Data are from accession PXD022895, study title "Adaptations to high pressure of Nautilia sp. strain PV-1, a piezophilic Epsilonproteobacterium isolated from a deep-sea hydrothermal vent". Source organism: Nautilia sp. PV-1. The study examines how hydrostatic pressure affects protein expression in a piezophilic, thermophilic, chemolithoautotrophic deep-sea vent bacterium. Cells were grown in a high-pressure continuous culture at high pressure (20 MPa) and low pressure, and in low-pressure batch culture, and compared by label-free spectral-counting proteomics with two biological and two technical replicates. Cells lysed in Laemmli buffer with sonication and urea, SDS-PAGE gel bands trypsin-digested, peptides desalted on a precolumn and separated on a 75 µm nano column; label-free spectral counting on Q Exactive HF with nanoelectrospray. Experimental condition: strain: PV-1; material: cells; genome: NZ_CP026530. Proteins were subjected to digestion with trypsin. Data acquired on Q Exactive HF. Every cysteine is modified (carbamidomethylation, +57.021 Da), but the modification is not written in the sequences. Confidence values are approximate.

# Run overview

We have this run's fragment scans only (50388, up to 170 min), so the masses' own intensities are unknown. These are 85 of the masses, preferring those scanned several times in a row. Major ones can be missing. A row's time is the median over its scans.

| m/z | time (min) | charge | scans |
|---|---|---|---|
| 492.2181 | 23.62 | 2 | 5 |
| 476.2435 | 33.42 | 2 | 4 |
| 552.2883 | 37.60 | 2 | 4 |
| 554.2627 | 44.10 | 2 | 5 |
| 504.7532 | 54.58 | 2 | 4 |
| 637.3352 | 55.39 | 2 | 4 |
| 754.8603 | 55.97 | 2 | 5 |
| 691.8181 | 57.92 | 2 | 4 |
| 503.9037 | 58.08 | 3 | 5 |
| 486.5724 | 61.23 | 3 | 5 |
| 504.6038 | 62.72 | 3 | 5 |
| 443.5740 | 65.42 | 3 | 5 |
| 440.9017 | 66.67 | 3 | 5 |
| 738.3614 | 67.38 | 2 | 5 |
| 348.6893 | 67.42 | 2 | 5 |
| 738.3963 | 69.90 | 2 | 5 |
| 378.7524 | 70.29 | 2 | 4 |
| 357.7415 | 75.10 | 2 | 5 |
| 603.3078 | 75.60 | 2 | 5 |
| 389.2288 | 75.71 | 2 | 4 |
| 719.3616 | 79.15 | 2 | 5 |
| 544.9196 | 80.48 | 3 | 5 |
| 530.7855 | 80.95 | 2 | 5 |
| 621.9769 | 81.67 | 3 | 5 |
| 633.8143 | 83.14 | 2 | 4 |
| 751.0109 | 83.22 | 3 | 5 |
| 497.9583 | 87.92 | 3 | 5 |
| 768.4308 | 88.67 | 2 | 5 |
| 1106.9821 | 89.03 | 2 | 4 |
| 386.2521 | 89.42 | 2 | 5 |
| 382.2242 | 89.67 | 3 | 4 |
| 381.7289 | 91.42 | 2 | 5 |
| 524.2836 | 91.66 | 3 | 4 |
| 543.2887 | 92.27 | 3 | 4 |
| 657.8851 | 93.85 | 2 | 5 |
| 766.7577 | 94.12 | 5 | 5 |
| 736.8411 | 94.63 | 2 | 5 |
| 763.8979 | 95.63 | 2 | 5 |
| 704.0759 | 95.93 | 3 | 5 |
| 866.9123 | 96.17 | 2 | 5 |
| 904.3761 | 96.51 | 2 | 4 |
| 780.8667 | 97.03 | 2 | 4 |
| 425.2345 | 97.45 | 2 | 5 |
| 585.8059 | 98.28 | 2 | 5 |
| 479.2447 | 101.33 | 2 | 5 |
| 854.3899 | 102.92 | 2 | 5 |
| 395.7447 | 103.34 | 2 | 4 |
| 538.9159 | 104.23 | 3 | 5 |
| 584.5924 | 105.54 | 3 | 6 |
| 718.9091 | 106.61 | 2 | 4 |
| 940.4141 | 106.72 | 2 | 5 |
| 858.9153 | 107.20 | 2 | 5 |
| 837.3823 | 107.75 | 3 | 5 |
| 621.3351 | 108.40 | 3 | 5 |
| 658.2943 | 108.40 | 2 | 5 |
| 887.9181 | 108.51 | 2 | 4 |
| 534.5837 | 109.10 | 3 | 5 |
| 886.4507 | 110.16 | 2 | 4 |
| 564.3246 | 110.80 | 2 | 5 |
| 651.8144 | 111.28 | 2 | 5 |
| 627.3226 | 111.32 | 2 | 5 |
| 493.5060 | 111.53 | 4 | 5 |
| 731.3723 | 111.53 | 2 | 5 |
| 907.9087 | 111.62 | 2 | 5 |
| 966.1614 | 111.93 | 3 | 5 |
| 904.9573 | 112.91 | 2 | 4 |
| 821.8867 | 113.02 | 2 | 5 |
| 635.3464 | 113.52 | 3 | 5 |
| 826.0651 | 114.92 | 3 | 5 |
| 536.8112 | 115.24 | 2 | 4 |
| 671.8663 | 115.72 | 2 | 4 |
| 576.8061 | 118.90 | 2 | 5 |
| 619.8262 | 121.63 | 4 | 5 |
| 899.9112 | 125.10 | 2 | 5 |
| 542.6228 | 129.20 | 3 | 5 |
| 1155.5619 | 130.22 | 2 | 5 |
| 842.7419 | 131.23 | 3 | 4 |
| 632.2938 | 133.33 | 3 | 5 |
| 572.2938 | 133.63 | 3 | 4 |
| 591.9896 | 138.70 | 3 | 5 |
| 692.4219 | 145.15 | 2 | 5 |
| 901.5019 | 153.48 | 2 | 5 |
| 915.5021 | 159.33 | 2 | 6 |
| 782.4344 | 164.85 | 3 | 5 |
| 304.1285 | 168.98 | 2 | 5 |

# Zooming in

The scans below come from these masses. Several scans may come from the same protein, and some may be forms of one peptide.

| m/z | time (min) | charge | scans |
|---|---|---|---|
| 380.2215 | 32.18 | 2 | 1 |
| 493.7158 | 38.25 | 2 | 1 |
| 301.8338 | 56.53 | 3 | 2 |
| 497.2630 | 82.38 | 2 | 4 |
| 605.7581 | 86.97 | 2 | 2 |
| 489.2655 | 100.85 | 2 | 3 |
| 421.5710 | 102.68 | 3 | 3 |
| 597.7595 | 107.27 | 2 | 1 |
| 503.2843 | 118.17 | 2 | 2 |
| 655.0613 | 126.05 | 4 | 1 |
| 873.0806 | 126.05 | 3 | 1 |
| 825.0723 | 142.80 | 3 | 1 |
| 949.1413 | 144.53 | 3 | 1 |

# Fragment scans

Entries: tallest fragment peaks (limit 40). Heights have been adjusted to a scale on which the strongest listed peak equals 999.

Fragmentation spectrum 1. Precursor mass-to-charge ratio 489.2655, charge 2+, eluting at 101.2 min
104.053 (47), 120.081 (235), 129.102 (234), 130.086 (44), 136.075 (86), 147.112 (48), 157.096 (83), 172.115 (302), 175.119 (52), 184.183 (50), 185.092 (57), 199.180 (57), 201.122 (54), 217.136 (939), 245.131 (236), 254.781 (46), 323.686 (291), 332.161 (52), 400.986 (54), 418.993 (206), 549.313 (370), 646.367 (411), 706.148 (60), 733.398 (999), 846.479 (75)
Peptide call: MISPGAVFR
Probability correct: 0.99
Fragment assignments: 104.053 -> imm. M; 120.081 -> imm. F; 157.096 -> int SP-CO; 175.119 -> y1; 185.092 -> int SP; 201.122 -> int IS; 217.136 -> a2; 245.131 -> b2; 323.686 -> y6++; 332.161 -> b3; 549.313 -> y5; 646.367 -> y6; 733.398 -> y7; 846.479 -> y8

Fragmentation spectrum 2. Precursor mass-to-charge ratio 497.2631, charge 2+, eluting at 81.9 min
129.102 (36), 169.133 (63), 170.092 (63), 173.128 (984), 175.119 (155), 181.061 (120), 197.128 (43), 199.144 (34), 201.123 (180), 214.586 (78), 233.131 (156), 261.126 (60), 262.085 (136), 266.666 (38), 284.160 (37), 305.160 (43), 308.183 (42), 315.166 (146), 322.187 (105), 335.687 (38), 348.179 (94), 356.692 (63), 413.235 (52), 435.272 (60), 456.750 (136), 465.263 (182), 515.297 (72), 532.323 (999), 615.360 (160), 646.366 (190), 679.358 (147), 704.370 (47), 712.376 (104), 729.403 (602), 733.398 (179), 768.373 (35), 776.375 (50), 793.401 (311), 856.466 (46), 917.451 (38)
Relative to scan 1, the neutral mass is about 16.00 Da heavier. Recurring here: scan 1's y1, y6 and y7. Shifted by that mass: that scan's b2 to 261.126.
Peptide call: M[Oxidation]ISPGAVFR
Probability correct: 0.90
Fragment assignments: 175.119 -> y1; 197.128 -> b2-CH4SO; 233.131 -> a2; 261.126 -> b2; 284.160 -> b3-CH4SO; 305.160 -> y2-NH3; 322.187 -> y2; 465.263 -> precursor-CH4SO++; 646.366 -> y6; 733.398 -> y7

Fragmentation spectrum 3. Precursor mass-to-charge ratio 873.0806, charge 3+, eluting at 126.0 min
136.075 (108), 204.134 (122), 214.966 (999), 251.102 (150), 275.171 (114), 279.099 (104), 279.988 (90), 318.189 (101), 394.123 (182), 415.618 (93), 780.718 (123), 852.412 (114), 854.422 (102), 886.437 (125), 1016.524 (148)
Peptide call: DYDLTHTPM[Oxidation]FHQVEGLVVDEAGK
Probability correct: 0.90
Fragment assignments: 136.075 -> imm. Y; 204.134 -> y2; 251.102 -> a2; 275.171 -> y3; 279.099 -> b2; 394.123 -> b3; 886.437 -> y16++; 1016.524 -> y10

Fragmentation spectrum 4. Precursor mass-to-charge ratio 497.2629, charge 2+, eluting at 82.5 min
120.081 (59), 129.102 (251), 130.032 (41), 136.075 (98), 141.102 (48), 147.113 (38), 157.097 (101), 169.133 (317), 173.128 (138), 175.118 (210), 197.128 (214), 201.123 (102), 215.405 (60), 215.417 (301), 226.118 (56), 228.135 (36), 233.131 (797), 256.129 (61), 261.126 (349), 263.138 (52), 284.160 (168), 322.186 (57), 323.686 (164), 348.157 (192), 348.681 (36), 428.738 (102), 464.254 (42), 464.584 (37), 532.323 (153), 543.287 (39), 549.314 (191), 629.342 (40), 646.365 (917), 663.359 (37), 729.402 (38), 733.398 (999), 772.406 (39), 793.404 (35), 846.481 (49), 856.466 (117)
The same precursor as scan 2. The peaks in common include that scan's b2, y1, y2, y6 and y7.
Peptide call: M[Oxidation]ISPGAVFR
Probability correct: 0.99
Fragment assignments: 120.081 -> imm. F; 173.128 -> int IS-CO; 175.118 -> y1; 197.128 -> b2-CH4SO; 201.123 -> int IS; 226.118 -> int PGA; 228.135 -> int GAV; 233.131 -> a2; 261.126 -> b2; 284.160 -> b3-CH4SO; 322.186 -> y2; 323.686 -> y6++; 348.157 -> b3; 549.314 -> y5; 629.342 -> y6-NH3; 646.365 -> y6; 733.398 -> y7; 846.481 -> y8

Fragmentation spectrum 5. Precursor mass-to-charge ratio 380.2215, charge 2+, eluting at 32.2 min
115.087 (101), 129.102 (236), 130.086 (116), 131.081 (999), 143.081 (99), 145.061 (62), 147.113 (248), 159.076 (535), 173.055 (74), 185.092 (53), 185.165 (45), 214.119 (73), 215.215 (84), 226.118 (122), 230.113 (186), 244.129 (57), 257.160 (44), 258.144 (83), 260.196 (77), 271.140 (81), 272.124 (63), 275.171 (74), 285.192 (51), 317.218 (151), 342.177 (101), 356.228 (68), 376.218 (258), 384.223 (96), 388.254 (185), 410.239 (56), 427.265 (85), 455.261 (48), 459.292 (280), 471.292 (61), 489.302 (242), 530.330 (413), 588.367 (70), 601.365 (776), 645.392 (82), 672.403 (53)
Peptide call: NGVITQK
Probability correct: 0.99
Fragment assignments: 129.102 -> y1-H2O; 130.086 -> y1-NH3; 147.113 -> y1; 257.160 -> y2-H2O; 258.144 -> y2-NH3; 271.140 -> b3; 275.171 -> y2; 356.228 -> a4; 376.218 -> y3; 384.223 -> b4; 471.292 -> y4-H2O; 489.302 -> y4; 588.367 -> y5; 645.392 -> y6

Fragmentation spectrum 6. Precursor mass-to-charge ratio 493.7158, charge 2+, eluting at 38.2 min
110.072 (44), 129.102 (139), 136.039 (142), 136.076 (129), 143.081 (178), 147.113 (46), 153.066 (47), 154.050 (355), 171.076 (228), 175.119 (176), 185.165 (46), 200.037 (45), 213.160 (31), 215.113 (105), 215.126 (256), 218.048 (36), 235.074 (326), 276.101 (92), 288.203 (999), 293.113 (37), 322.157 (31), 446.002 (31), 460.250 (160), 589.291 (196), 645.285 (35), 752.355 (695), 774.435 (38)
Peptide call: SM[Oxidation]YEGDIR
Probability correct: 0.99
Fragment assignments: 136.076 -> imm. Y; 171.076 -> b2-CH4SO; 175.119 -> y1; 235.074 -> b2; 288.203 -> y2; 293.113 -> int YE; 460.250 -> y4; 589.291 -> y5; 752.355 -> y6

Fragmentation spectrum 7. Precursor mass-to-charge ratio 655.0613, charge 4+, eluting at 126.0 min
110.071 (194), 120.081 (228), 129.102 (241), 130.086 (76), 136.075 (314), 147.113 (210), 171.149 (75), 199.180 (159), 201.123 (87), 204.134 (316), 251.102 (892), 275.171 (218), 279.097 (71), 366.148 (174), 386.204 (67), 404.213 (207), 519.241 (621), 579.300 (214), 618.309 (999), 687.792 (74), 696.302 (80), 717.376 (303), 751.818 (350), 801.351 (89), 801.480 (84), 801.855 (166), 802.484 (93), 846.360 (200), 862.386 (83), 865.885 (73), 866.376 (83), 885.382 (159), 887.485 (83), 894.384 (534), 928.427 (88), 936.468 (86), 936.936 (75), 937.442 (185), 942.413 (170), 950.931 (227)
Same neutral mass as scan 3, at another charge and at about the same time. The peaks in common include that scan's b2, y2 and y3.
Peptide call: DYDLTHTPM[Oxidation]FHQVEGLVVDEAGK
Probability correct: 0.99
Fragment assignments: 110.071 -> imm. H; 120.081 -> imm. F; 129.102 -> y1-H2O; 130.086 -> y1-NH3; 136.075 -> imm. Y; 147.113 -> y1; 204.134 -> y2; 251.102 -> a2; 275.171 -> y3; 279.097 -> b2; 386.204 -> y4-H2O; 404.213 -> y4; 519.241 -> y5; 618.309 -> y6; 687.792 -> b11++; 717.376 -> y7; 751.818 -> b12++; 801.351 -> b13++; 801.855 -> b13++ isotope; 846.360 -> b7; 865.885 -> b14++; 885.382 -> b15-H2O++; 887.485 -> y9; 894.384 -> b15++; 942.413 -> b16-NH3++; 950.931 -> b16++

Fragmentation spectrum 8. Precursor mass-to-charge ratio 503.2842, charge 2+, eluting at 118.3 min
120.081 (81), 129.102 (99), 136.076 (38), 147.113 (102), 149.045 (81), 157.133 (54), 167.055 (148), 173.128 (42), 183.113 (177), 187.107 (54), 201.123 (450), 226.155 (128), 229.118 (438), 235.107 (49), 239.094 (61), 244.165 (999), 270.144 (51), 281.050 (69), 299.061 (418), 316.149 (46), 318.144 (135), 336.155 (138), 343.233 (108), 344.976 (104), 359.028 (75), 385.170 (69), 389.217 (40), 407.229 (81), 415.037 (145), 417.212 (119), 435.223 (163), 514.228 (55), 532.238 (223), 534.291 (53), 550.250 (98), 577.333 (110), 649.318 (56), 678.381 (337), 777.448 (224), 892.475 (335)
Peptide call: IDVTSFVPK
Probability correct: 0.99
Fragment assignments: 120.081 -> imm. F; 129.102 -> y1-H2O; 147.113 -> y1; 201.123 -> a2; 226.155 -> y2-H2O; 229.118 -> b2; 235.107 -> int SF; 244.165 -> y2; 316.149 -> int DVT; 318.144 -> int TSF-H2O; 336.155 -> int TSF; 343.233 -> y3; 435.223 -> int VTSF; 577.333 -> y5; 678.381 -> y6; 777.448 -> y7; 892.475 -> y8

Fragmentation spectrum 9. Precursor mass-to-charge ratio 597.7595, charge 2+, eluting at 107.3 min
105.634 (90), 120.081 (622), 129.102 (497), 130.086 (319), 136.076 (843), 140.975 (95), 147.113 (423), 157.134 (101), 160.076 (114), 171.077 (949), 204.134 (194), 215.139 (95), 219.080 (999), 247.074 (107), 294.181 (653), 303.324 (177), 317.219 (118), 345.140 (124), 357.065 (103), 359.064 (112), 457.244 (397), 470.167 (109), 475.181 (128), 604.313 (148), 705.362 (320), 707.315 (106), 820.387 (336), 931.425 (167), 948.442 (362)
Peptide call: DMQDTFYFK
Probability correct: 0.99
Fragment assignments: 120.081 -> imm. F; 129.102 -> y1-H2O; 130.086 -> y1-NH3; 136.076 -> imm. Y; 147.113 -> y1; 219.080 -> a2; 247.074 -> b2; 294.181 -> y2; 345.140 -> int QDT; 457.244 -> y3; 604.313 -> y4; 705.362 -> y5; 820.387 -> y6; 931.425 -> y7-NH3; 948.442 -> y7

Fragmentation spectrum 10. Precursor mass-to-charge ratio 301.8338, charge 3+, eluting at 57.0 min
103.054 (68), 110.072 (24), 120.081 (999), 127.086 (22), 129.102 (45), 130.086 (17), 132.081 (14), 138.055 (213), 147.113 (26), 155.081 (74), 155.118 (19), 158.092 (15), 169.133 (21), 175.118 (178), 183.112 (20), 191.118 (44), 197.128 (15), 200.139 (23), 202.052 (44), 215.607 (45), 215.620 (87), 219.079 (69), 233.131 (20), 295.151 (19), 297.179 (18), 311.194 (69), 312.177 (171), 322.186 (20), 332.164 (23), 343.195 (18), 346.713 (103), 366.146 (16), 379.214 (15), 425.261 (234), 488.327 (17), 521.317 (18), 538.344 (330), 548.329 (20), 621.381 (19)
Peptide call: FAM[Oxidation]LLHR
Probability correct: 0.99
Fragment assignments: 110.072 -> imm. H; 120.081 -> imm. F; 158.092 -> y1-NH3; 175.118 -> y1; 191.118 -> a2; 219.079 -> int AM[Oxidation]; 295.151 -> y2-NH3; 311.194 -> y5-CH4SO++; 312.177 -> y2; 332.164 -> int AM[Oxidation]L; 343.195 -> y5++; 366.146 -> b3; 425.261 -> y3; 521.317 -> y4-NH3; 538.344 -> y4; 621.381 -> y5-CH4SO

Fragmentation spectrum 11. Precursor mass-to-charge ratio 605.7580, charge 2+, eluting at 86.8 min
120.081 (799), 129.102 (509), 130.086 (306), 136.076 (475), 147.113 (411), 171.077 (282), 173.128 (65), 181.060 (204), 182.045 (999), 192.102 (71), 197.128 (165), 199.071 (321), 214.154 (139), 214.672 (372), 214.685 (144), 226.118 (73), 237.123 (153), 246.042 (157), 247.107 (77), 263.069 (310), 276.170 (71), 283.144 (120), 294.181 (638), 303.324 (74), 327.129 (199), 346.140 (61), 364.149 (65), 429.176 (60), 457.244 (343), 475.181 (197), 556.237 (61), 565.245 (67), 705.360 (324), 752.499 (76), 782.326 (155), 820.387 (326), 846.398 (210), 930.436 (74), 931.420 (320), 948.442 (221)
Relative to scan 9, the neutral mass is about 16.00 Da heavier. Recurring here: that scan's y1, y2, y3, y5, y6 and y7. Moved by the same mass: that scan's b2 to 263.069.
Peptide call: DM[Oxidation]QDTFYFK
Probability correct: 0.99
Fragment assignments: 120.081 -> imm. F; 129.102 -> y1-H2O; 130.086 -> y1-NH3; 136.076 -> imm. Y; 147.113 -> y1; 199.071 -> b2-CH4SO; 263.069 -> b2; 276.170 -> y2-H2O; 294.181 -> y2; 327.129 -> b3-CH4SO; 346.140 -> int DTF-H2O; 364.149 -> int DTF; 457.244 -> y3; 705.360 -> y5; 820.387 -> y6; 930.436 -> y7-H2O; 931.420 -> y7-NH3; 948.442 -> y7

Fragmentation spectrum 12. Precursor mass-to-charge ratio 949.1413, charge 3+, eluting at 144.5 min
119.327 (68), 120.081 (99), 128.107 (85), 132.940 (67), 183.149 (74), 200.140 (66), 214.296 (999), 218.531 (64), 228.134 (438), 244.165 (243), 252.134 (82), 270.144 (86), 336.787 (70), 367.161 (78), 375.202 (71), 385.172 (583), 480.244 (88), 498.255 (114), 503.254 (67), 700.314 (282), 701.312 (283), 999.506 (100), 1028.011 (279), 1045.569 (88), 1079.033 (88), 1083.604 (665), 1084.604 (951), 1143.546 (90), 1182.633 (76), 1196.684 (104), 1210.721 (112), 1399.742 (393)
Peptide call: LNFSVETGPLVEDDFHNFEALNLPK
Probability correct: 0.90
Fragment assignments: 120.081 -> imm. F; 200.140 -> a2; 228.134 -> b2; 244.165 -> y2; 375.202 -> b3; 385.172 -> int ETGP; 999.506 -> y17++; 1028.011 -> y18++; 1045.569 -> y9; 1182.633 -> y10

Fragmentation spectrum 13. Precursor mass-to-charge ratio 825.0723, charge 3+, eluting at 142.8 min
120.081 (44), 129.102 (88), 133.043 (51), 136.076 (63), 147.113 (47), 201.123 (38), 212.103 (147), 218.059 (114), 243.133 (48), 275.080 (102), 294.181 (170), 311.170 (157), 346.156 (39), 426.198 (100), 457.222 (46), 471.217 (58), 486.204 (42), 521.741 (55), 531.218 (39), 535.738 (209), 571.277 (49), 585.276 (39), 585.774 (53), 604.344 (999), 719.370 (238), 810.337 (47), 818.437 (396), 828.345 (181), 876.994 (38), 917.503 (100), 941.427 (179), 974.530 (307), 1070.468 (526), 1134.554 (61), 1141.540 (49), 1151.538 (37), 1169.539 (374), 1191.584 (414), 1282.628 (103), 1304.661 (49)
Peptide call: VCSHTGWLEVLGCGVVDPNVFK
Probability correct: 0.99
Fragment assignments: 120.081 -> imm. F; 129.102 -> y1-H2O; 133.043 -> imm. C(cam); 147.113 -> y1; 212.103 -> int PN; 218.059 -> int GC; 243.133 -> int LE; 275.080 -> int GCG; 294.181 -> y2; 311.170 -> int PNV; 426.198 -> int VDPN; 471.217 -> b8++; 535.738 -> b9++; 585.276 -> b10++; 585.774 -> b10++ isotope; 604.344 -> y5; 719.370 -> y6; 810.337 -> b7-H2O; 818.437 -> y7; 828.345 -> b7; 917.503 -> y8; 941.427 -> b8; 974.530 -> y9; 1070.468 -> b9; 1134.554 -> y10; 1141.540 -> a10; 1151.538 -> b10-H2O; 1169.539 -> b10; 1191.584 -> y11; 1282.628 -> b11; 1304.661 -> y12

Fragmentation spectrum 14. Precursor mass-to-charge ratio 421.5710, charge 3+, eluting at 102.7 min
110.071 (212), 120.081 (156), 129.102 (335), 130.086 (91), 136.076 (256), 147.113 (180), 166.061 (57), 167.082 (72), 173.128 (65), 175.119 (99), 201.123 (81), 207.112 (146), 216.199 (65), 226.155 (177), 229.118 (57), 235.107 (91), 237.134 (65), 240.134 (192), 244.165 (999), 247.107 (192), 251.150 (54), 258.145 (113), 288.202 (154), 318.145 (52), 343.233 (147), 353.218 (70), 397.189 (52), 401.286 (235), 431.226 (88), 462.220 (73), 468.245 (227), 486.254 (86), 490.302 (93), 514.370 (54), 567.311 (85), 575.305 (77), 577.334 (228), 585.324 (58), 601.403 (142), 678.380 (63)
Compared with scan 8, this peptide measures about 257.14 Da heavier. Shared peaks include scan 8's y1, y2, y3, y5 and y6. Shifted by that mass: that scan's b2 to 486.254 (b4 here).
Peptide call: EKIDVTSFVPK
Probability correct: 0.99
Fragment assignments: 120.081 -> imm. F; 129.102 -> y1-H2O; 130.086 -> y1-NH3; 147.113 -> y1; 173.128 -> int VT-CO; 201.123 -> int VT; 207.112 -> int SF-CO; 226.155 -> y2-H2O; 229.118 -> int ID; 235.107 -> int SF; 240.134 -> b2-H2O; 244.165 -> y2; 258.145 -> b2; 343.233 -> y3; 353.218 -> b3-H2O; 431.226 -> int SFVP; 468.245 -> b4-H2O; 486.254 -> b4; 490.302 -> y4; 567.311 -> b5-H2O; 577.334 -> y5; 585.324 -> b5; 678.380 -> y6

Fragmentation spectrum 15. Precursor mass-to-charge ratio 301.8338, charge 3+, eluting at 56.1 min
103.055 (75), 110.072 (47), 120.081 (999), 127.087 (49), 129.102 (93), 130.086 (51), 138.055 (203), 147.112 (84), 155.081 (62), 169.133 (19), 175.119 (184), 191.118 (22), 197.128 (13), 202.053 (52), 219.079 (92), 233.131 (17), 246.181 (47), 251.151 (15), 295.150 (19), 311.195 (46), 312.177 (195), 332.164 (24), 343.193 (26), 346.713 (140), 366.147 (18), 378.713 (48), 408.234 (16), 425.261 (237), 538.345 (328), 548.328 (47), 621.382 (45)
Same precursor as scan 10. Shared peaks include scan 10's b3, y1, y2, y3, y4 and y5++.
Peptide call: FAM[Oxidation]LLHR
Probability correct: 0.99
Fragment assignments: 110.072 -> imm. H; 120.081 -> imm. F; 175.119 -> y1; 191.118 -> a2; 219.079 -> int AM[Oxidation]; 251.151 -> int LH; 295.150 -> y2-NH3; 311.195 -> y5-CH4SO++; 312.177 -> y2; 332.164 -> int AM[Oxidation]L; 343.193 -> y5++; 346.713 -> y6-CH4SO++; 366.147 -> b3; 378.713 -> y6++; 408.234 -> y3-NH3; 425.261 -> y3; 538.345 -> y4; 621.382 -> y5-CH4SO

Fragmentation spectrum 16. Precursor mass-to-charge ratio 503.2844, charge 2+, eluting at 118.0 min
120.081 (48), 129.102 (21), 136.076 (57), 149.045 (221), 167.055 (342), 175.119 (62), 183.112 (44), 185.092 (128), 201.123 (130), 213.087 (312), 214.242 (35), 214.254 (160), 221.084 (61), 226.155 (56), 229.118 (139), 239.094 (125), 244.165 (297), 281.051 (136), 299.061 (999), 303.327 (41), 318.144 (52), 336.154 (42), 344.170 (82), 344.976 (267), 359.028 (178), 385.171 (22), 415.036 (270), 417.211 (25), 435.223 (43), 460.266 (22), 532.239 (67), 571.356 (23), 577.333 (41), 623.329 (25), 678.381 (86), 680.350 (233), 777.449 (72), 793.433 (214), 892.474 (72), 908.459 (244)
Same precursor as scan 8 and at about the same time. The peaks in common include that scan's b2, y2, y5, y6, y7 and y8.
Peptide call: IDVTSFVPK
Probability correct: 0.99
Fragment assignments: 120.081 -> imm. F; 129.102 -> y1-H2O; 201.123 -> a2; 226.155 -> y2-H2O; 229.118 -> b2; 244.165 -> y2; 577.333 -> y5; 678.381 -> y6; 777.449 -> y7; 892.474 -> y8

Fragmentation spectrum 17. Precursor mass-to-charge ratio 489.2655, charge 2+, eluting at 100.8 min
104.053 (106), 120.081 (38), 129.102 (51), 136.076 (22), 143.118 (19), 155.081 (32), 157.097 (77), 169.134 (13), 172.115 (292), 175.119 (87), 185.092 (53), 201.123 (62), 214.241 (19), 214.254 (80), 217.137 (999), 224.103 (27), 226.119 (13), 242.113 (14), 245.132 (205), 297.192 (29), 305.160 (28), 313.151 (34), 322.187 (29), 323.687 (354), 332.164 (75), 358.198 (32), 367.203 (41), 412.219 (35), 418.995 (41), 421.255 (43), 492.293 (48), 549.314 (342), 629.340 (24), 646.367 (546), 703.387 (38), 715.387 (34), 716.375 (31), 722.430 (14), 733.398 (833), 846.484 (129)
Same precursor as scan 1 and at about the same time. Shared peaks include scan 1's b2, b3, y1, y5, y6, y6++, y7 and y8.
Peptide call: MISPGAVFR
Probability correct: 0.99
Fragment assignments: 104.053 -> imm. M; 120.081 -> imm. F; 155.081 -> int PG; 157.097 -> int SP-CO; 175.119 -> y1; 185.092 -> int SP; 201.123 -> int IS; 217.137 -> a2; 224.103 -> int SPG-H2O; 226.119 -> int PGA; 242.113 -> int SPG; 245.132 -> b2; 305.160 -> y2-NH3; 313.151 -> int SPGA; 322.187 -> y2; 323.687 -> y6++; 332.164 -> b3; 358.198 -> y7-H2O++; 367.203 -> y7++; 421.255 -> y3; 492.293 -> y4; 549.314 -> y5; 629.340 -> y6-NH3; 646.367 -> y6; 715.387 -> y7-H2O; 716.375 -> y7-NH3; 733.398 -> y7; 846.484 -> y8

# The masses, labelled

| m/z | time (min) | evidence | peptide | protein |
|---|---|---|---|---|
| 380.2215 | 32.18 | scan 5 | NGVITQK | pheS |
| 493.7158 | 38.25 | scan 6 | SM[Oxidation]YEGDIR | pheS |
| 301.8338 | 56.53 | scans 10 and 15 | FAM[Oxidation]LLHR | pheS |
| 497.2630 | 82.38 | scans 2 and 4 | M[Oxidation]ISPGAVFR | pheS |
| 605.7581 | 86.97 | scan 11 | DM[Oxidation]QDTFYFK | pheS |
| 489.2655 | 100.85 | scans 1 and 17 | MISPGAVFR | pheS |
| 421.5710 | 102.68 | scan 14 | EKIDVTSFVPK | pheS |
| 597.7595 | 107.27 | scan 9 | DMQDTFYFK | pheS |
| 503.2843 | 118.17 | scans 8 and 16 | IDVTSFVPK | pheS |
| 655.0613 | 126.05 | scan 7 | DYDLTHTPM[Oxidation]FHQVEGLVVDEAGK | pheS |
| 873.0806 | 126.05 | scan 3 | DYDLTHTPM[Oxidation]FHQVEGLVVDEAGK | pheS |
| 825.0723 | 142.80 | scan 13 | VCSHTGWLEVLGCGVVDPNVFK | pheS |
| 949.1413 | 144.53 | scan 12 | LNFSVETGPLVEDDFHNFEALNLPK | pheS |

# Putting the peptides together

- Scans 1, 2, 3, 4, 5, 6, 7, 8, 9, 10, 11, 12, 13, 14, 15, 16 and 17: 10 peptides of Phenylalanine--tRNA ligase alpha subunit (pheS, B9L9K2, Nautilia profundicola). These scans cover residues 27-33, 82-92, 114-138, 144-152, 178-186, 188-210, 263-284, 303-309 and 315-322 of its 328 residues.